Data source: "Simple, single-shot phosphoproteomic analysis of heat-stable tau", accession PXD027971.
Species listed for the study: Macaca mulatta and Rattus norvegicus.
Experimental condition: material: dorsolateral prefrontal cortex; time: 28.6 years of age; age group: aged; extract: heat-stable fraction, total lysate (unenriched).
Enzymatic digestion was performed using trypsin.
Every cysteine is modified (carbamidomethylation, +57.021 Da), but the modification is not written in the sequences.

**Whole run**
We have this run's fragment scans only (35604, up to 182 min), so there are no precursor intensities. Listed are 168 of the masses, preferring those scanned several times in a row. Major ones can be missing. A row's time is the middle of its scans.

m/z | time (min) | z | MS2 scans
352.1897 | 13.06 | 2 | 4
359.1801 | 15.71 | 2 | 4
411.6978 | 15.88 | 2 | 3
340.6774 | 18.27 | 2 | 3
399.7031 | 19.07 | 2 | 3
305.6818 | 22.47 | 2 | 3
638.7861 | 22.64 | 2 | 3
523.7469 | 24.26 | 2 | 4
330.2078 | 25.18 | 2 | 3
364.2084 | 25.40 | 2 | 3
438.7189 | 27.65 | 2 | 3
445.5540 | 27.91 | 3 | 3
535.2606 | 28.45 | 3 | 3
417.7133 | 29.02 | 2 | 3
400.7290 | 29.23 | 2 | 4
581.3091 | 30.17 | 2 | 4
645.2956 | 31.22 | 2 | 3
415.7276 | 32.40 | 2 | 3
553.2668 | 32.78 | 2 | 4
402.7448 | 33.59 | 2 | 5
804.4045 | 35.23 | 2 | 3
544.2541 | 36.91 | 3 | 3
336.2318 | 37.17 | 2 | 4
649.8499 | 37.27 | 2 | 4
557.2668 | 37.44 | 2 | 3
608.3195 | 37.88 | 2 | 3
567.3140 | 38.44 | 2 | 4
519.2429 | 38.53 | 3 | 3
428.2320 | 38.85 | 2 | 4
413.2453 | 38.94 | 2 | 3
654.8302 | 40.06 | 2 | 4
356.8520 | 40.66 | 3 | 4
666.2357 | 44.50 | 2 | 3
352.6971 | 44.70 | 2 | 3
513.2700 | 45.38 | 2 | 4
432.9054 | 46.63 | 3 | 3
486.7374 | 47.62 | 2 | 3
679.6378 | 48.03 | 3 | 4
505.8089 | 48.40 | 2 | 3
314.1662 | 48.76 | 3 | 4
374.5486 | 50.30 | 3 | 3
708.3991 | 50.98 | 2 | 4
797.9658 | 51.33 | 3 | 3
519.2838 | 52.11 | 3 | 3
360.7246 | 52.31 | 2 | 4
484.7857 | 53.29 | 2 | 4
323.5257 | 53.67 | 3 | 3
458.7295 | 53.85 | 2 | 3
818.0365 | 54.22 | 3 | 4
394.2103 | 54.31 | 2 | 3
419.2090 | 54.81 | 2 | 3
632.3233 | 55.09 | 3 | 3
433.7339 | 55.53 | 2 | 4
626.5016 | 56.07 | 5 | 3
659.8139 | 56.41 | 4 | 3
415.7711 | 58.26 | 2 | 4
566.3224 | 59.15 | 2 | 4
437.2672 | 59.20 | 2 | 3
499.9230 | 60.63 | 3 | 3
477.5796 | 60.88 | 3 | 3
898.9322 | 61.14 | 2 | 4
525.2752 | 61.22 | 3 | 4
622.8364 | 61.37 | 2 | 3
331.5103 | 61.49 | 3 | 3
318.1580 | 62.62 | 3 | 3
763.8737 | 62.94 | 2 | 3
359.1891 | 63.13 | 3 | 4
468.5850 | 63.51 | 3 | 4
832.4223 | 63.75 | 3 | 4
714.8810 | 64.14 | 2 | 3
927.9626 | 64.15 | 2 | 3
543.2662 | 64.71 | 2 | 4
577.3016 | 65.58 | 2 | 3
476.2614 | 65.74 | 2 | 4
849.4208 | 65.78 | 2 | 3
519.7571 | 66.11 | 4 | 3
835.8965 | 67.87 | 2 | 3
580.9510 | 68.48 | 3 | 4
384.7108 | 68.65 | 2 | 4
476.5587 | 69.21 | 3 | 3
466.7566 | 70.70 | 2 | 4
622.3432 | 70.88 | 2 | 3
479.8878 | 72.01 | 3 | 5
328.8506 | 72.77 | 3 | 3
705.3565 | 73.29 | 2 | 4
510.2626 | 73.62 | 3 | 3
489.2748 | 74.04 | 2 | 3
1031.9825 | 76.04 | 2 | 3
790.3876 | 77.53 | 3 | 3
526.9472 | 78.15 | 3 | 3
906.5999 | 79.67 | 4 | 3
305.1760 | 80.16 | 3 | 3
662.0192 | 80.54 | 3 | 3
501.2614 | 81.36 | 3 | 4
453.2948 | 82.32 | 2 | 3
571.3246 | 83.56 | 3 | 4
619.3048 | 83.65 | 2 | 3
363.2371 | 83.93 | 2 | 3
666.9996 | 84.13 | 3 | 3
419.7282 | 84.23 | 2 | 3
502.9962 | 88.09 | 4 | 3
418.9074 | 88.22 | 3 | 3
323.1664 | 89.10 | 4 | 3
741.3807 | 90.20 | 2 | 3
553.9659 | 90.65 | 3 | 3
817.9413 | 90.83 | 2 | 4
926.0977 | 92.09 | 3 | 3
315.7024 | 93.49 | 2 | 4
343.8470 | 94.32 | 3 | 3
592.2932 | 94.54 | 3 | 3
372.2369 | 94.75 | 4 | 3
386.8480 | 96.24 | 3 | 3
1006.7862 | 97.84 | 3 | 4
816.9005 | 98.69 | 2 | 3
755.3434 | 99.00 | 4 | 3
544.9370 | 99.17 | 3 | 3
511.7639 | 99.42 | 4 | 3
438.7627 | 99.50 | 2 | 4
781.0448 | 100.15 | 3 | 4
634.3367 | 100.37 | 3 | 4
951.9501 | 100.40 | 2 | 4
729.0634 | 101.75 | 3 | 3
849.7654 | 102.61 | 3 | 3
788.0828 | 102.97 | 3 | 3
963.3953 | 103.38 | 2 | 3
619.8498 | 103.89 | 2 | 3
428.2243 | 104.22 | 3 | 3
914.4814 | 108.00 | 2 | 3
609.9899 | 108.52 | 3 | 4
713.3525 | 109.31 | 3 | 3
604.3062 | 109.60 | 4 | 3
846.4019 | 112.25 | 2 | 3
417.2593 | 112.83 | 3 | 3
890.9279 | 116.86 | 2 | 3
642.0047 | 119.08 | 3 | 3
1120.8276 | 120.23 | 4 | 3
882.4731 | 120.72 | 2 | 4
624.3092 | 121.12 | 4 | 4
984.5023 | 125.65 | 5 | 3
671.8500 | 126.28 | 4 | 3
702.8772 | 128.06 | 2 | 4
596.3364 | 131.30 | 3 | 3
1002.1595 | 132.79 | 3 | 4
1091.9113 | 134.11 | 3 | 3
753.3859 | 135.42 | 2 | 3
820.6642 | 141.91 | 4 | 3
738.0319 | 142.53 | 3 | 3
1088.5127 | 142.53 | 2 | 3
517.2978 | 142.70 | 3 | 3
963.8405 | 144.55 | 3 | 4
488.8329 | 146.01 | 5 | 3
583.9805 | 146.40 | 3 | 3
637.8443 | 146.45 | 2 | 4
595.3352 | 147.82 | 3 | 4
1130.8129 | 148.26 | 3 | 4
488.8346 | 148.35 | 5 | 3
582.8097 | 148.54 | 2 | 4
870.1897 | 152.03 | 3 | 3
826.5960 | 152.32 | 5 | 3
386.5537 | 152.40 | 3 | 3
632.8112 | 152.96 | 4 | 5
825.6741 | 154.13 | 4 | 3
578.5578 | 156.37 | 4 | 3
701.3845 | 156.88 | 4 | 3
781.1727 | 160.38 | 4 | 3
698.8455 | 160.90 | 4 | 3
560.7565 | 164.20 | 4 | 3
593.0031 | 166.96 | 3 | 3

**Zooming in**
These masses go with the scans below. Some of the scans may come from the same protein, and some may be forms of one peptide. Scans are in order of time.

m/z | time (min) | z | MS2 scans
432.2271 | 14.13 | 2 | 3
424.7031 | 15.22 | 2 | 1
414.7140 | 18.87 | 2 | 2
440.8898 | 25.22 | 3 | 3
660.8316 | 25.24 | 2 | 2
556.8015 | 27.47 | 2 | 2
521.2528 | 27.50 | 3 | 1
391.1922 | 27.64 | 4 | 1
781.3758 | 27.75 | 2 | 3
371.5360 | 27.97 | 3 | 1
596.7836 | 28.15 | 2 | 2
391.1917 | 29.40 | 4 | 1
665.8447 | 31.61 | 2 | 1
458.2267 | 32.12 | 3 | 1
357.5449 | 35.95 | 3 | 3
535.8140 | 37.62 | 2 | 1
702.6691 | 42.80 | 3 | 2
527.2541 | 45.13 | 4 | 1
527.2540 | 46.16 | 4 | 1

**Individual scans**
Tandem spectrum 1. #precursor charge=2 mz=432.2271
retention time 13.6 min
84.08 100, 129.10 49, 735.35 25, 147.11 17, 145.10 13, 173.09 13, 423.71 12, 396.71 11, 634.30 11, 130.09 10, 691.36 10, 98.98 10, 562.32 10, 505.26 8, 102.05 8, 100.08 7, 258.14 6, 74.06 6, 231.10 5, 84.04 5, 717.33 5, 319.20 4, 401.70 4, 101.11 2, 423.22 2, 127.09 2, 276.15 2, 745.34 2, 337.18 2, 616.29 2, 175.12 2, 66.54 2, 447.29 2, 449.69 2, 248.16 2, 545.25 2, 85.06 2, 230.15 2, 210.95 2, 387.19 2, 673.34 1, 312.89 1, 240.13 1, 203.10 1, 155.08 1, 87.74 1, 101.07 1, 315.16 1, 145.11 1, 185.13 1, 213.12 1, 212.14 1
Fragment annotation: imm(T) = 74.06; imm(E-H2O) = 84.04; imm(K-NH3) = 84.08; imm(K) = 101.11; imm(E) = 102.05; y1-H2O = 129.10; y1-NH3 = 130.09; a2 = 145.10; y1 = 147.11; b2-H2O = 155.08; b2 = 173.09; y2-H2O = 230.15; y2 = 248.16; internal-DKA = 315.16; y3 = 319.20; y6-H2O++ = 337.18; y7++ = 396.71; precursor-H2O++ = 423.22; precursor-NH3++ = 423.71; y4 = 447.29; b5 = 545.25; y5 = 562.32; b6 = 616.29; y6-H2O = 673.34; y6 = 691.36; b7 = 717.33
Peptide matches: {"ATEDKATK": 0.99}

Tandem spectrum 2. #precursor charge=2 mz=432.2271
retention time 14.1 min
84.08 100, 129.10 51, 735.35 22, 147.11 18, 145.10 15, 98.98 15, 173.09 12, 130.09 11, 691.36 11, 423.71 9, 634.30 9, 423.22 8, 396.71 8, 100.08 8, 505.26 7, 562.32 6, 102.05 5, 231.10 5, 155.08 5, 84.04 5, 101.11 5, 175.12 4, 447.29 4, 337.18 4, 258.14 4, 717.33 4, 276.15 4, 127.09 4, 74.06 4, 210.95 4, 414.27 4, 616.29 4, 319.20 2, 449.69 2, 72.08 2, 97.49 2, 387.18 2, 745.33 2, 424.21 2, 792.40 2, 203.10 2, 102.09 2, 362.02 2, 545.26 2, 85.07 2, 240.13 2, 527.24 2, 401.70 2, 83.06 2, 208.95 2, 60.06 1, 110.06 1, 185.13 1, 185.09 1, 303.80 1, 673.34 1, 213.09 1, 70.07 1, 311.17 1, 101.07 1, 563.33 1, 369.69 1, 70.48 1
Same precursor as scan 1. Recurring here: scan 1's b6, b7, y1, y3, y4, y5, y6 and y7++.
Fragment annotation: imm(T) = 74.06; imm(E-H2O) = 84.04; imm(K-NH3) = 84.08; imm(K) = 101.11; imm(E) = 102.05; y1-H2O = 129.10; y1-NH3 = 130.09; a2 = 145.10; y1 = 147.11; b2-H2O = 155.08; b2 = 173.09; y3 = 319.20; y6-H2O++ = 337.18; y7++ = 396.71; precursor-H2O++ = 423.22; precursor-NH3++ = 423.71; y4 = 447.29; b5-H2O = 527.24; b5 = 545.26; y5 = 562.32; b6 = 616.29; y6-H2O = 673.34; y6 = 691.36; b7 = 717.33; y7 = 792.40
Peptide matches: {"ATEDKATK": 0.99}

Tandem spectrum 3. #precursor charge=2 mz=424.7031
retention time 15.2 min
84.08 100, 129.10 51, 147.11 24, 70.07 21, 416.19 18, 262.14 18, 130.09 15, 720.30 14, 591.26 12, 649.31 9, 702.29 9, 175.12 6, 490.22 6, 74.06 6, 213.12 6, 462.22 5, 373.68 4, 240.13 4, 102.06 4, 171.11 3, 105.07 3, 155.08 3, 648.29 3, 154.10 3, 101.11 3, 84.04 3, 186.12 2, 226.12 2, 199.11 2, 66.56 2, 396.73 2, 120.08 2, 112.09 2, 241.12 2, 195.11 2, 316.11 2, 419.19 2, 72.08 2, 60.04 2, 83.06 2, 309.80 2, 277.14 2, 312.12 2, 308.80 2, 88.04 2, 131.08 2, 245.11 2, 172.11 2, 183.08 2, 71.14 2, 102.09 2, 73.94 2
Fragment annotation: imm(E-H2O) = 84.04; imm(K-NH3) = 84.08; imm(D) = 88.04; a1 = 101.11; imm(E) = 102.06; y1-H2O = 129.10; y1-NH3 = 130.09; y1 = 147.11; b2-H2O = 240.13; b2-NH3 = 241.12; y2-NH3 = 245.11; y2 = 262.14; internal-AED = 316.11; precursor-NH3++ = 416.19; y4 = 462.22; y5 = 591.26; b6 = 702.29; y6 = 720.30
Peptide matches: {"KEEAEDK": 0.99}

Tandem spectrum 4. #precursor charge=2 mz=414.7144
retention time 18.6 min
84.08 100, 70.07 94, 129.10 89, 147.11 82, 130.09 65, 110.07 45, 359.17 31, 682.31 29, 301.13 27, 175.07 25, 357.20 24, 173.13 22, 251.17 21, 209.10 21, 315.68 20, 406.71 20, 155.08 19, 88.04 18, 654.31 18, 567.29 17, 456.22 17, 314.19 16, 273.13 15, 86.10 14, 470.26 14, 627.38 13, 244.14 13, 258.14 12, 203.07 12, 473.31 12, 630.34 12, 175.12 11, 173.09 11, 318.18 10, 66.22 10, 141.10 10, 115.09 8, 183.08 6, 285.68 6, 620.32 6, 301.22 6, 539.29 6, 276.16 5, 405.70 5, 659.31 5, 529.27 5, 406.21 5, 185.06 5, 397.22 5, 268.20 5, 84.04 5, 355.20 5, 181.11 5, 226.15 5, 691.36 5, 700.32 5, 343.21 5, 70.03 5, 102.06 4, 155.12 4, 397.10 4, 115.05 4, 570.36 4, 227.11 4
Fragment annotation: imm(P) = 70.07; imm(E-H2O) = 84.04; imm(K-NH3) = 84.08; a1 = 88.04; imm(E) = 102.06; y1-H2O = 129.10; y1-NH3 = 130.09; y1 = 147.11; a2 = 175.07; b2-H2O = 185.06; b2 = 203.07; y2-H2O = 258.14; y2 = 276.16; y3-H2O = 355.20; y6++ = 357.20; b3 = 359.17; precursor-H2O++ = 405.70; b4 = 456.22; y4 = 470.26; a6 = 654.31; b6 = 682.31
Peptide matches: {"DSRPPEK": 0.99}

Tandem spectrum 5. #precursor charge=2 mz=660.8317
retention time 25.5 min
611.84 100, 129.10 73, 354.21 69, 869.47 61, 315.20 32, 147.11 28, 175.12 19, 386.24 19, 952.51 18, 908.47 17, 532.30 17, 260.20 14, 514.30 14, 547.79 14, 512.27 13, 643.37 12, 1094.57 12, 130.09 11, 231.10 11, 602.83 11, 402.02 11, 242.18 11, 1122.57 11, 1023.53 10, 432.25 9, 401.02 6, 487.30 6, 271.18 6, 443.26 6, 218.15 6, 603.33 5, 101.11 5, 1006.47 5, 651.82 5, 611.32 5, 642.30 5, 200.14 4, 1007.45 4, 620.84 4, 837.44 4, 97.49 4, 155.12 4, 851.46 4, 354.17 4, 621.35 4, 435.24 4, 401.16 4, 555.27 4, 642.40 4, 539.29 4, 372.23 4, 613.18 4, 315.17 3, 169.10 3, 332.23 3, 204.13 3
Fragment annotation: a1 = 101.11; y1-H2O = 129.10; y1-NH3 = 130.09; y1 = 147.11; internal-AP = 169.10; b2 = 200.14; y2 = 218.15; b3 = 271.18; y3 = 315.20; b4-H3PO4 = 354.21; y4 = 386.24; y8++ = 435.24; y10-H3PO4++ = 512.27; y11-H3PO4++ = 547.79; internal-PEKEA = 555.27; precursor-H3PO4++ = 611.84; y6 = 643.37; precursor-H2O++ = 651.82; b8-H3PO4 = 837.44; y8-H2O = 851.46; y8 = 869.47; b9-H3PO4 = 908.47; y9-H3PO4 = 952.51; b9 = 1006.47; y10-H3PO4 = 1023.53; y11-H3PO4 = 1094.57
Peptide matches: {"KAAT(ph)PEKEAPAK": 0.99}

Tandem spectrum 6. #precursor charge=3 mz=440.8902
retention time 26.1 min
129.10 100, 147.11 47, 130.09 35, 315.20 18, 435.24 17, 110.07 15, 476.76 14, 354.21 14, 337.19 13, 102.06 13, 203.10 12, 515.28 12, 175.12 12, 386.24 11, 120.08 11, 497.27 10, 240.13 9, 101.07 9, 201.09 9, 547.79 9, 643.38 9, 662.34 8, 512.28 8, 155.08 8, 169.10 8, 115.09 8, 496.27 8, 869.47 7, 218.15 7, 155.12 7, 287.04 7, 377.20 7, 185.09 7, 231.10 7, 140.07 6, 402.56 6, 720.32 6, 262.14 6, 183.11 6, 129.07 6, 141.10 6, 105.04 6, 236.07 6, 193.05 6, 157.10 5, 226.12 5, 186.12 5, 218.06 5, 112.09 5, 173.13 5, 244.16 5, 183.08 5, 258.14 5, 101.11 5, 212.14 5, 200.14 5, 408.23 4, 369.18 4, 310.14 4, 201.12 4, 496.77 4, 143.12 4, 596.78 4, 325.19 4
The same neutral mass as scan 5, in a different charge state. Shared peaks include scan 5's b2, y1, y2, y3, y4, y6, y8 and y8++.
Fragment annotation: a1 = 101.11; imm(E) = 102.06; y1-H2O = 129.10; y1-NH3 = 130.09; y1 = 147.11; b2-NH3 = 183.11; b2 = 200.14; y2-NH3 = 201.12; y2 = 218.15; internal-APA = 240.13; y5++ = 258.14; y3 = 315.20; b4-H3PO4 = 354.21; internal-EAPA = 369.18; y4 = 386.24; precursor-H3PO4+++ = 408.23; y8++ = 435.24; y9-H3PO4++ = 476.76; y5-H2O = 497.27; y10-H3PO4++ = 512.28; y5 = 515.28; y11-H3PO4++ = 547.79; y11++ = 596.78; y6 = 643.38; y8 = 869.47
Peptide matches: {"KAAT(ph)PEKEAPAK": 0.99}

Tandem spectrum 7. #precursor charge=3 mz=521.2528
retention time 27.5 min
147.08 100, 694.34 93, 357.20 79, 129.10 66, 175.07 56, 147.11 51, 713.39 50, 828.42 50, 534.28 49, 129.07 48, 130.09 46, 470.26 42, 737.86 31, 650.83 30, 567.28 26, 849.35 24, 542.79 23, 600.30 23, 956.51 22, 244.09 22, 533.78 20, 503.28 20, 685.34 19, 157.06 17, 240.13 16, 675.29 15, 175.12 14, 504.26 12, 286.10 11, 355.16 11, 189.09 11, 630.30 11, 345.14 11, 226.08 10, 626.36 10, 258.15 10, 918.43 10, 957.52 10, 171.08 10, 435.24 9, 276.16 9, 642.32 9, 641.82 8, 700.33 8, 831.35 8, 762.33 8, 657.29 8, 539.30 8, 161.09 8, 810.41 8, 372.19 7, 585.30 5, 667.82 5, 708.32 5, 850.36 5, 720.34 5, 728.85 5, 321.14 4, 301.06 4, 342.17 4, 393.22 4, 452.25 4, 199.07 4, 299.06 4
Against scan 4, this peptide measures about 733.32 Da heavier. Shared peaks include scan 4's y1, y2, y4 and y6++.
Fragment annotation: y1-H2O = 129.10; y1-NH3 = 130.09; a2 = 147.08; y1 = 147.11; b2-H2O = 157.06; internal-ST-CO = 161.09; internal-ST-H2O = 171.08; b2 = 175.07; internal-ST = 189.09; b3-H2O = 244.09; y2-H2O = 258.15; y2 = 276.16; b4-H2O = 345.14; y6++ = 357.20; internal-DQK = 372.19; y4-H2O = 452.25; y4 = 470.26; y9-H2O++ = 533.78; y9-NH3++ = 534.28; y9++ = 542.79; y10++ = 600.30; y5 = 626.36; y11-H2O++ = 641.82; y11-H2O++ iso1 = 642.32; y11++ = 650.83; y12-H2O++ = 685.34; y12++ = 694.34; b13++ = 708.32; y6 = 713.39; y13-H2O++ = 728.85; y13++ = 737.86; y7-H2O = 810.41; y7 = 828.42; b8-H2O = 831.35; b8 = 849.35; y8 = 956.51
Peptide matches: {"SSSTDQKDSRPPEK": 0.99}

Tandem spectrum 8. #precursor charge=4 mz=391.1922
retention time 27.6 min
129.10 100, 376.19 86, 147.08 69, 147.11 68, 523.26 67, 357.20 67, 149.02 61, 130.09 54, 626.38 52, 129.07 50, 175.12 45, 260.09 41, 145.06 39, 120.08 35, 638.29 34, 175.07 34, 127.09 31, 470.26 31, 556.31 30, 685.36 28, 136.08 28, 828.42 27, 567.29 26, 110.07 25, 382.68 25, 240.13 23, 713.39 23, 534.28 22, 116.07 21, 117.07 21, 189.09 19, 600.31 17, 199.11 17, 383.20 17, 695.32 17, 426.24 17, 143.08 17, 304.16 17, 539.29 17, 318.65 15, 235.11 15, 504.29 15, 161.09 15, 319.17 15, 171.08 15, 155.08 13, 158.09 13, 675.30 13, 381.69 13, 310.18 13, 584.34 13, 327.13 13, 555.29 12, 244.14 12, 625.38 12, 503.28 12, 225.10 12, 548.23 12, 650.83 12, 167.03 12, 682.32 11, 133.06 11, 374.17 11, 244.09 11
Same neutral mass as scan 7, in a different charge state and at about the same time. Shared peaks include scan 7's b2, y1, y4, y6, y6++, y7, y10++ and y11++.
Fragment annotation: y1-H2O = 129.10; y1-NH3 = 130.09; a2 = 147.08; y1 = 147.11; b2 = 175.07; b3-H2O = 244.09; y6++ = 357.20; y4 = 470.26; y9-NH3++ = 534.28; y10++ = 600.31; y11++ = 650.83; y6 = 713.39; y7 = 828.42
Peptide matches: {"SSSTDQKDSRPPEK": 0.99}

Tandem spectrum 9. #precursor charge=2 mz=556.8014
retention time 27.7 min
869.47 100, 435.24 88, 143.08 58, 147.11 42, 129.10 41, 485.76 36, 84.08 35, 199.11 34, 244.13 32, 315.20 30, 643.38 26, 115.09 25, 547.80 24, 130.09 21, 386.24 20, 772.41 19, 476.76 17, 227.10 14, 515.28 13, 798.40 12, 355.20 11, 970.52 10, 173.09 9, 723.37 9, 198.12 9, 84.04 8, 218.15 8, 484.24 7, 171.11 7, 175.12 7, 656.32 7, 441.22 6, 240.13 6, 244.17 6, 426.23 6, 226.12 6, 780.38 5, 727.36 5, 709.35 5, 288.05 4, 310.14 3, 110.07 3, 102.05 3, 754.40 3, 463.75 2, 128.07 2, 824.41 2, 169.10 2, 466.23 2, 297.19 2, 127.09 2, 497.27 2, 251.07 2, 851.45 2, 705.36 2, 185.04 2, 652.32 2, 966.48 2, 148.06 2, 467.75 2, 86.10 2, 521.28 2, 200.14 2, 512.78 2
Compared with scan 6, this peptide measures about 208.06 Da lighter. Shared peaks include that scan's y1, y2, y3, y4, y5, y6, y8 and y8++.
Fragment annotation: imm(E-H2O) = 84.04; imm(K-NH3) = 84.08; imm(E) = 102.05; a2 = 115.09; y1-H2O = 129.10; y1-NH3 = 130.09; b2 = 143.08; y1 = 147.11; internal-AP = 169.10; internal-TP-CO = 171.11; internal-AT = 173.09; internal-TP = 199.11; y2-H2O = 200.14; y2 = 218.15; b3-H2O = 226.12; internal-PE = 227.10; internal-APA = 240.13; b3 = 244.13; y3-H2O = 297.19; y3 = 315.20; internal-PEK = 355.20; y4 = 386.24; y8-H2O++ = 426.23; y8++ = 435.24; y9-H2O++ = 476.76; internal-PEKE = 484.24; y9++ = 485.76; y5-H2O = 497.27; y5 = 515.28; y10++ = 521.28; precursor-H2O++ = 547.80; y6 = 643.38; b7-H2O = 709.35; b7 = 727.36; y7 = 772.41; b8-H2O = 780.38; b8 = 798.40; y8 = 869.47; b10 = 966.48; y9 = 970.52
Peptide matches: {"AATPEKEAPAK": 0.99}

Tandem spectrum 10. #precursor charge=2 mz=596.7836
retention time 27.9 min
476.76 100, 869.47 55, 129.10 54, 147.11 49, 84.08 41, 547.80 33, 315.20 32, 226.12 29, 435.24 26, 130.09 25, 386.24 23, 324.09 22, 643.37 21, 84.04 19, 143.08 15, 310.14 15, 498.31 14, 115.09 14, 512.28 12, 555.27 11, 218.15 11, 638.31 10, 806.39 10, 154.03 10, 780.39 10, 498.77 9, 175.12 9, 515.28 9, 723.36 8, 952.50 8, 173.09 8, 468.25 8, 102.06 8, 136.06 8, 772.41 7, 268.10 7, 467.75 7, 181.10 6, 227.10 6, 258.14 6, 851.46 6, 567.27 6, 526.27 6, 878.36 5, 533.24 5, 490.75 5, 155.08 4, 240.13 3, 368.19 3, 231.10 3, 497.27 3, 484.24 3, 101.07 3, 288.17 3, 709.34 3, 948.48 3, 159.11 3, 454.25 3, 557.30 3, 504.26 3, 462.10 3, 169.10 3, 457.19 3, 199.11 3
Against scan 9, the neutral mass is about 79.96 Da heavier. The peaks in common include that scan's y2, y3, y4, y5, y6, y7, y8 and y8++. Moved by the same mass: scan 9's b3 to 324.09, b8 to 878.36.
Fragment annotation: imm(E-H2O) = 84.04; imm(K-NH3) = 84.08; imm(E) = 102.06; a2 = 115.09; y1-H2O = 129.10; y1-NH3 = 130.09; b2 = 143.08; y1 = 147.11; internal-AP = 169.10; internal-PE-CO = 199.11; y2 = 218.15; b3-H3PO4 = 226.12; internal-PE = 227.10; internal-APA = 240.13; y5++ = 258.14; y3 = 315.20; b3 = 324.09; y4 = 386.24; y8++ = 435.24; y9-H3PO4++ = 476.76; internal-PEKE = 484.24; y5-H2O = 497.27; y10-H3PO4++ = 512.28; y5 = 515.28; precursor-H3PO4++ = 547.80; internal-PEKEA = 555.27; y6 = 643.37; b7-H3PO4 = 709.34; y7 = 772.41; b8-H3PO4 = 780.39; y8-H2O = 851.46; y8 = 869.47; b8 = 878.36; b10-H3PO4 = 948.48
Peptide matches: {"AAT(ph)PEKEAPAK": 0.99}

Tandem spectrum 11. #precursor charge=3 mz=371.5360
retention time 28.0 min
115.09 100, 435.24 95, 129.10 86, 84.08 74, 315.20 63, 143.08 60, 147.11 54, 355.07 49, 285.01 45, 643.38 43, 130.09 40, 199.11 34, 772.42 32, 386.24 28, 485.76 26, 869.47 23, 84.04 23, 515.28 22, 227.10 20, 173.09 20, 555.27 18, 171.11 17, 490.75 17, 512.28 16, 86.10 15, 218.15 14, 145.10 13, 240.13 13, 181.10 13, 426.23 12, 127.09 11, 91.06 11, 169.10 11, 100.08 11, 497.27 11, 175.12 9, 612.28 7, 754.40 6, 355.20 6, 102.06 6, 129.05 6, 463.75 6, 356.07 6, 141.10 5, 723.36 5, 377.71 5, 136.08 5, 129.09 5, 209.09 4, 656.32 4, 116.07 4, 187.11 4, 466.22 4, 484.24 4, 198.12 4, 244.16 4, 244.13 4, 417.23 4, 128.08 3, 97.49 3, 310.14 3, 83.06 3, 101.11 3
The same neutral mass as scan 9, in a different charge state and at about the same time. Shared peaks include scan 9's y3, y4, y5, y6, y7, y8, y8++ and y9++.
Fragment annotation: imm(E-H2O) = 84.04; imm(K-NH3) = 84.08; imm(K) = 101.11; imm(E) = 102.06; a2 = 115.09; y1-H2O = 129.10; y1-NH3 = 130.09; internal-AP-CO = 141.10; b2 = 143.08; internal-AT-CO = 145.10; y1 = 147.11; internal-AP = 169.10; internal-TP-CO = 171.11; internal-AT = 173.09; internal-TP-H2O = 181.10; internal-TP = 199.11; internal-PE-H2O = 209.09; y2 = 218.15; internal-PE = 227.10; internal-APA = 240.13; b3 = 244.13; y3 = 315.20; internal-PEK = 355.20; y7-H2O++ = 377.71; y4 = 386.24; y8-H2O++ = 426.23; y8++ = 435.24; internal-PEKE = 484.24; y9++ = 485.76; y5-H2O = 497.27; y10-H2O++ = 512.28; y5 = 515.28; internal-PEKEA = 555.27; y6 = 643.38; y7-H2O = 754.40; y7 = 772.42; y8 = 869.47
Peptide matches: {"AATPEKEAPAK": 0.99}

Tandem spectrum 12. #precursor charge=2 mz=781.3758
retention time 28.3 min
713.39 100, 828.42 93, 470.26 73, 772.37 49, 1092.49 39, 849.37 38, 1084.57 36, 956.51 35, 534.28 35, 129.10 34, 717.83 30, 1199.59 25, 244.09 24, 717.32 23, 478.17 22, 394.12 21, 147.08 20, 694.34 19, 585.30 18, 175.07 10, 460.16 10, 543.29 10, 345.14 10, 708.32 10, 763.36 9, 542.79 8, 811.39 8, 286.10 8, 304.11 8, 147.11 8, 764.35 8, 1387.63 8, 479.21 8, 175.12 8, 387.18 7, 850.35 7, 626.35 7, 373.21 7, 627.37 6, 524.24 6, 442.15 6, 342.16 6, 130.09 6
The same neutral mass as scan 7, in a different charge state. Recurring here: scan 7's b13++, y1, y4, y6, y7, y8, y9++ and y12++.
Fragment annotation: y1-H2O = 129.10; y1-NH3 = 130.09; a2 = 147.08; y1 = 147.11; b2 = 175.07; b3-H2O = 244.09; internal-STD-H2O = 286.10; internal-STD = 304.11; b4-H2O = 345.14; y3 = 373.21; b5-H2O = 460.16; y4 = 470.26; b5 = 478.17; y9-NH3++ = 534.28; y9++ = 542.79; y9++ iso1 = 543.29; y12++ = 694.34; b13++ = 708.32; y6 = 713.39; precursor-H2O++ = 772.37; y7-NH3 = 811.39; y7 = 828.42; y8 = 956.51; y9 = 1084.57; b10 = 1092.49; y10 = 1199.59
Peptide matches: {"SSSTDQKDSRPPEK": 0.99}

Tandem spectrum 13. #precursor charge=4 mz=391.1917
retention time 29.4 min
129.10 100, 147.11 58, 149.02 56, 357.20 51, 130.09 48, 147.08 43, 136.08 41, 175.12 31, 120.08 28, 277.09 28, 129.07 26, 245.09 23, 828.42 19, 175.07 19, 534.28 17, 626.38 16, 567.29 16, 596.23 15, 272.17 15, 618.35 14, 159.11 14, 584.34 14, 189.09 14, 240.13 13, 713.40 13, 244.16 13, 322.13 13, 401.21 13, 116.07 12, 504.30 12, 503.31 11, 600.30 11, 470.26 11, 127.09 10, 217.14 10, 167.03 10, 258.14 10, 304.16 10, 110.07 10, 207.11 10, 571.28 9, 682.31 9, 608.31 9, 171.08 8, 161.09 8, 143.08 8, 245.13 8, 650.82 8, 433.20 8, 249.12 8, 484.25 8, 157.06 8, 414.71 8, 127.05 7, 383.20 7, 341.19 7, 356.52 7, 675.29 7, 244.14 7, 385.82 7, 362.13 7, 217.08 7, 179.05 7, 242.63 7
Same neutral mass as scan 12, at another charge. Shared peaks include that scan's b2, y1, y4, y6 and y7.
Fragment annotation: y1-H2O = 129.10; y1-NH3 = 130.09; a2 = 147.08; y1 = 147.11; b2-H2O = 157.06; b2 = 175.07; y2-H2O = 258.14; internal-SRP = 341.19; y6++ = 357.20; y7++ = 414.71; y4 = 470.26; y9-NH3++ = 534.28; y10++ = 600.30; y11++ = 650.82; y6 = 713.40; y7 = 828.42
Peptide matches: {"SSSTDQKDSRPPEK": 0.99}

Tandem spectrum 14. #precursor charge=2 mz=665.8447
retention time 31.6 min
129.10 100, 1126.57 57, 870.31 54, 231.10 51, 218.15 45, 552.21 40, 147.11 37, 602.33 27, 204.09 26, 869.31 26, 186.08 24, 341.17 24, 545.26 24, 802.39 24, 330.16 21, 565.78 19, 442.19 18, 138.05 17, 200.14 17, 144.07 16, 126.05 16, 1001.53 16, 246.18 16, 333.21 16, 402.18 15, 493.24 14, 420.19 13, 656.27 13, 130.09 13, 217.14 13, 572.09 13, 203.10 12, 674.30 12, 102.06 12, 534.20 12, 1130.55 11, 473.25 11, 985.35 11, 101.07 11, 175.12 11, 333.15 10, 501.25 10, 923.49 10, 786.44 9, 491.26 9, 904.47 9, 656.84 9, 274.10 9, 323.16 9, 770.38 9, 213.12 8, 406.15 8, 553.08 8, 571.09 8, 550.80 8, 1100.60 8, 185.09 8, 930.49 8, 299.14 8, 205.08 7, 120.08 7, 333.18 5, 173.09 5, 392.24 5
Fragment annotation: imm(E) = 102.06; y1-H2O = 129.10; y1-NH3 = 130.09; y1 = 147.11; y2-H2O = 200.14; a2 = 203.10; y2 = 218.15; b2 = 231.10; b3 = 330.16; y3 = 333.18; y5 = 545.26; y10++ = 550.80; precursor-H2O++ = 656.84; y6 = 674.30; b7 = 786.44; y7 = 802.39; y8 = 930.49; y9 = 1001.53; y10 = 1100.60
Peptide matches: {"TEVAKKEPDDAK": 0.99}

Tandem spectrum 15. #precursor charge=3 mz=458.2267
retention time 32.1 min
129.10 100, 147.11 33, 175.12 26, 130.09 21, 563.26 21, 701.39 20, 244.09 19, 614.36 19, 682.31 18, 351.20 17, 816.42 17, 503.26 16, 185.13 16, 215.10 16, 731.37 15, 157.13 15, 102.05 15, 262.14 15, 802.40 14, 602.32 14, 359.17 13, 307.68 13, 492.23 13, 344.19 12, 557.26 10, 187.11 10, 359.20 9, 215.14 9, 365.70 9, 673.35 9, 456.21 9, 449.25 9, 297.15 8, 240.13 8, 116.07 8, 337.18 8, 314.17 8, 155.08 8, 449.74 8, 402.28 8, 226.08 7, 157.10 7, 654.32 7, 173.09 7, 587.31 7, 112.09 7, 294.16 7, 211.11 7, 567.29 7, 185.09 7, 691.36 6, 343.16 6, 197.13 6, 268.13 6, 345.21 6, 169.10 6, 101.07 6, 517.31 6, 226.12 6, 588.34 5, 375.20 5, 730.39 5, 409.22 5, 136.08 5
Relative to scan 4, this peptide measures about 544.24 Da heavier. The peaks in common include that scan's b3, b4, b6 and y1.
Fragment annotation: imm(E) = 102.05; imm(R-NH3) = 112.09; y1-H2O = 129.10; y1-NH3 = 130.09; y1 = 147.11; y2 = 262.14; y6-H2O++ = 337.18; b3 = 359.17; b4 = 456.21; y4 = 492.23; y5 = 563.26; a6 = 654.32; y6-H2O = 673.35; b6 = 682.31; y6 = 691.36
Peptide matches: {"DSRPPEKATEDK": 0.99}

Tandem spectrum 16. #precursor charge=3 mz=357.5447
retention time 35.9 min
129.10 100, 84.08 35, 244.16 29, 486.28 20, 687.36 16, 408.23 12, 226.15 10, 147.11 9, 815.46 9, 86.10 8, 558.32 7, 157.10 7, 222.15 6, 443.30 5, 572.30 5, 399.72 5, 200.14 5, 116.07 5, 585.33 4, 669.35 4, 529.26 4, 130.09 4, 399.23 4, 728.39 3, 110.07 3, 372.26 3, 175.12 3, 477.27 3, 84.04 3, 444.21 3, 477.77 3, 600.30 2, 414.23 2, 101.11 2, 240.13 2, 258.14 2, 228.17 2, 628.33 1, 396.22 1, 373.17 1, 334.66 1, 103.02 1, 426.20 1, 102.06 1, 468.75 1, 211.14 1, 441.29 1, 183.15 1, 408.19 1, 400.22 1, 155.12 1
Fragment annotation: imm(E-H2O) = 84.04; imm(K-NH3) = 84.08; imm(K) = 101.11; imm(E) = 102.06; a2 = 129.10; y1-NH3 = 130.09; y1 = 147.11; b2 = 157.10; internal-AK = 200.14; y4++ = 222.15; y2-H2O = 226.15; a3 = 228.17; internal-KE-H2O = 240.13; y2 = 244.16; internal-KE = 258.14; y3 = 372.26; internal-KED = 373.17; y7-H2O++ = 399.23; y7-NH3++ = 399.72; y7++ = 408.23; b8++ = 414.23; y4 = 443.30; internal-KEDA = 444.21; y9-H2O++ = 477.27; y9-NH3++ = 477.77; y9++ = 486.28; y5 = 558.32; b6 = 628.33; y6-H2O = 669.35; y6 = 687.36; y7 = 815.46
Peptide matches: {"VGVKEDAKPK": 0.99}

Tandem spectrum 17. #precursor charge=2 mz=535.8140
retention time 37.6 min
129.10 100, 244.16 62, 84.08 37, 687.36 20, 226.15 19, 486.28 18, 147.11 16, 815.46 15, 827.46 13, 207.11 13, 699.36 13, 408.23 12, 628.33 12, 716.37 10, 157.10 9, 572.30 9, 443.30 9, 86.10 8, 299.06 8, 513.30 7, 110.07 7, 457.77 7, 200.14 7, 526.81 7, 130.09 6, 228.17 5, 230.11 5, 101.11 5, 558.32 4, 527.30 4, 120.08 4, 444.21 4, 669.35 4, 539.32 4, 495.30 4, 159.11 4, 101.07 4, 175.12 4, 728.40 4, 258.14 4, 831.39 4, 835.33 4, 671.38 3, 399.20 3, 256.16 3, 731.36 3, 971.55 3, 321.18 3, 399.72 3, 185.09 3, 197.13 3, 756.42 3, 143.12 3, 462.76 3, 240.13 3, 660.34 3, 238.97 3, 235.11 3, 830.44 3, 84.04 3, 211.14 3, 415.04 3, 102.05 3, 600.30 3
The same neutral mass as scan 16, at another charge, but 2 min later. The peaks in common include that scan's y1, y2, y4, y5, y6, y7, y7++ and y9++.
Fragment annotation: imm(E-H2O) = 84.04; imm(K-NH3) = 84.08; imm(K) = 101.11; imm(E) = 102.05; a2 = 129.10; y1-NH3 = 130.09; y1 = 147.11; b2 = 157.10; internal-AK = 200.14; y2-H2O = 226.15; a3 = 228.17; internal-KE-H2O = 240.13; y2 = 244.16; b3 = 256.16; internal-KE = 258.14; y7-NH3++ = 399.72; y7++ = 408.23; y4 = 443.30; internal-KEDA = 444.21; y8++ = 457.77; b9++ = 462.76; y9++ = 486.28; b5 = 513.30; precursor-H2O++ = 526.81; precursor-NH3++ = 527.30; y5 = 558.32; b6 = 628.33; y6-H2O = 669.35; y6 = 687.36; b7 = 699.36; y7 = 815.46; b8 = 827.46; y9 = 971.55
Peptide matches: {"VGVKEDAKPK": 0.99}

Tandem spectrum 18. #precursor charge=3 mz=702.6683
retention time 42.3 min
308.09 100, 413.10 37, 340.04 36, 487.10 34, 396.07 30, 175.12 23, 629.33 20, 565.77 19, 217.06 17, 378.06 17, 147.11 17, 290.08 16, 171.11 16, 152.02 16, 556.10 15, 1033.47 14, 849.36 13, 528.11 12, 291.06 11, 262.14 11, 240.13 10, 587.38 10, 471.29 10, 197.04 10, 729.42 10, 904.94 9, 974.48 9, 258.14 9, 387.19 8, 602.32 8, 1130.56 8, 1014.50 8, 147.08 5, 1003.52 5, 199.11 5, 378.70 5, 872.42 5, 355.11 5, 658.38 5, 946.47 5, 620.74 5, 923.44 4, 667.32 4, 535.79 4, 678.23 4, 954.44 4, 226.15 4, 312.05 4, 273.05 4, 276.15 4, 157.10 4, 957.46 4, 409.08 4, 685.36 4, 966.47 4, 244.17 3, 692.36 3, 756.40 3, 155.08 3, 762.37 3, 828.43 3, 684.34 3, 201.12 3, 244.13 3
Compared with scan 8, the neutral mass is about 544.24 Da heavier. Shared peaks include that scan's y1. Shifted by that mass, divided by the ion's charge: scan 8's y4 to 1014.50 (y9 here), y6++ to 629.33 (y11++ here), y10++ to 872.42 (y15++ here).
Fragment annotation: a2 = 147.08; y1 = 147.11; y2-H2O = 244.13; y2 = 262.14; y11++ = 629.33; b8 = 849.36; y15++ = 872.42; y17-H2O++ = 957.46; y17++ = 966.47; y9 = 1014.50
Peptide matches: {"SSSTDQKDSRPPEKATEDK": 0.90}

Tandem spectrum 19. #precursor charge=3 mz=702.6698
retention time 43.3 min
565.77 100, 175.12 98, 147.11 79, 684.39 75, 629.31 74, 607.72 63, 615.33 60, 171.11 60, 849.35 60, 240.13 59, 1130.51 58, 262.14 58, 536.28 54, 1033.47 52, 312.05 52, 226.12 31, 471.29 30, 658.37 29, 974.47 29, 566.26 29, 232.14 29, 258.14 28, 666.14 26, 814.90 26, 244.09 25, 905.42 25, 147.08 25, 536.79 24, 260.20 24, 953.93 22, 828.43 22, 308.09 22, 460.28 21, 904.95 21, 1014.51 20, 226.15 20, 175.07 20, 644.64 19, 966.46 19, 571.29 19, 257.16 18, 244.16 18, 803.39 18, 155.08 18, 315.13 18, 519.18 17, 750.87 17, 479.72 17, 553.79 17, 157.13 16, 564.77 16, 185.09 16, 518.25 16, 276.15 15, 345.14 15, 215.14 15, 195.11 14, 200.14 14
Same precursor as scan 18. Recurring here: that scan's b8, y1, y2, y9, y11++ and y17++.
Fragment annotation: a2 = 147.08; y1 = 147.11; b2 = 175.07; b3-H2O = 244.09; y2 = 262.14; b4-H2O = 345.14; y11++ = 629.31; y17+++ = 644.64; y13++ = 750.87; y7-NH3 = 803.39; y14++ = 814.90; b8 = 849.35; y17++ = 966.46; y9 = 1014.51
Peptide matches: {"SSSTDQKDSRPPEKATEDK": 0.90}

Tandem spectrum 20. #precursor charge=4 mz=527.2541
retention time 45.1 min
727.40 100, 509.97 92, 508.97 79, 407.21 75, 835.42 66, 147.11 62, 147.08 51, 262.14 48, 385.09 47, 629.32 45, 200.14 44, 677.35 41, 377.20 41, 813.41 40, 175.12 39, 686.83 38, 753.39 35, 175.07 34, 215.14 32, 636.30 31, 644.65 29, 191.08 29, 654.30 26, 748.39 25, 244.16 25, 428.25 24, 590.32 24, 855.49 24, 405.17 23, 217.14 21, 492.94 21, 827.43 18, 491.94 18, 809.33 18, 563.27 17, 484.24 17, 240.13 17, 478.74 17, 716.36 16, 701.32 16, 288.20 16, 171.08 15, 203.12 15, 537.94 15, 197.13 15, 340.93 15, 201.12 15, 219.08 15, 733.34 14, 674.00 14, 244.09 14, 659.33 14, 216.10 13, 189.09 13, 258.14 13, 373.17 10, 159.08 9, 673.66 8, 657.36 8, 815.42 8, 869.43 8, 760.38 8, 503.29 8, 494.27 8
The same neutral mass as scan 19, in a different charge state, but 2 min later. Recurring here: scan 19's b2, y1, y2, y11++ and y17+++.
Fragment annotation: a2 = 147.08; y1 = 147.11; b2 = 175.07; b3-H2O = 244.09; y2 = 262.14; y3-H2O = 373.17; y5 = 563.27; y11++ = 629.32; y17+++ = 644.65; y18+++ = 673.66; y12++ = 686.83
Peptide matches: {"SSSTDQKDSRPPEKATEDK": 0.90}

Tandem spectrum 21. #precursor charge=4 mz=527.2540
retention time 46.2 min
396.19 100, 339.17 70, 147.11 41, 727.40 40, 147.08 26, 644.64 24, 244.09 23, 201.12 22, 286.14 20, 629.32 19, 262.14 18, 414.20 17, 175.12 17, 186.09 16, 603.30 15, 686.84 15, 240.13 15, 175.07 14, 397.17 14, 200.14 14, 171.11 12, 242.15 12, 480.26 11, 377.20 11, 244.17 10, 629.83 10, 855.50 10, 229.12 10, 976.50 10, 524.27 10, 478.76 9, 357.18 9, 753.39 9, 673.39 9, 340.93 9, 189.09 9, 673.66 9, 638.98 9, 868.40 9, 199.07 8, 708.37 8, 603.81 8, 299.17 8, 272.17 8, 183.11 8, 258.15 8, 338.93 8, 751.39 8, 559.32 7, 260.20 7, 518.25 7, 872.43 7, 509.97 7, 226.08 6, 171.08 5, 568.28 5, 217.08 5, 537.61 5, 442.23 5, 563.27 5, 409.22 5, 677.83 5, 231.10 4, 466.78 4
The same precursor as scan 20. Shared peaks include scan 20's b2, y1, y2, y5, y11++, y12++, y17+++ and y18+++.
Fragment annotation: a2 = 147.08; y1 = 147.11; b2 = 175.07; b3-H2O = 244.09; y2 = 262.14; internal-RPPE = 480.26; y5 = 563.27; y11++ = 629.32; y17+++ = 644.64; y18+++ = 673.66; y12-H2O++ = 677.83; y12++ = 686.84; y15++ = 872.43
Peptide matches: {"SSSTDQKDSRPPEKATEDK": 0.90}

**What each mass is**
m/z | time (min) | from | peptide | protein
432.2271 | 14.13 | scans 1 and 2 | ATEDKATK | NEFH
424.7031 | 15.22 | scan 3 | KEEAEDK | NEFH
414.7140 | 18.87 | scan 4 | DSRPPEK | NEFH
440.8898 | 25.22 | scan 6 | KAAT(ph)PEKEAPAK | NEFH
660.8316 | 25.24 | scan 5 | KAAT(ph)PEKEAPAK | NEFH
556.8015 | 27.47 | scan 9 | AATPEKEAPAK | NEFH
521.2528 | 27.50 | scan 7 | SSSTDQKDSRPPEK | NEFH
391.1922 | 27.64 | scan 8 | SSSTDQKDSRPPEK | NEFH
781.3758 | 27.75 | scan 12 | SSSTDQKDSRPPEK | NEFH
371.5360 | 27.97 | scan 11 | AATPEKEAPAK | NEFH
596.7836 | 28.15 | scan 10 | AAT(ph)PEKEAPAK | NEFH
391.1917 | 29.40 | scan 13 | SSSTDQKDSRPPEK | NEFH
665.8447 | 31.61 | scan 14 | TEVAKKEPDDAK | NEFH
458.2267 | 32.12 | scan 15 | DSRPPEKATEDK | NEFH
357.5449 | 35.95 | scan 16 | VGVKEDAKPK | NEFH
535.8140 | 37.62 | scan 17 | VGVKEDAKPK | NEFH
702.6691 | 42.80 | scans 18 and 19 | SSSTDQKDSRPPEKATEDK | NEFH
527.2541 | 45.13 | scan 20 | SSSTDQKDSRPPEKATEDK | NEFH
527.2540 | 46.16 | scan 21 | SSSTDQKDSRPPEKATEDK | NEFH

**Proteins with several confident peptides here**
- Scans 1, 2, 3, 4, 5, 6, 7, 8, 9, 10, 11, 12, 13, 14, 15, 16, 17, 18, 19, 20 and 21: 10 peptides of Neurofilament heavy polypeptide (NEFH, A0A5F7ZGF5). These scans cover residues 889-895, 897-918, 921-932 and 994-1015 of its 1017 residues.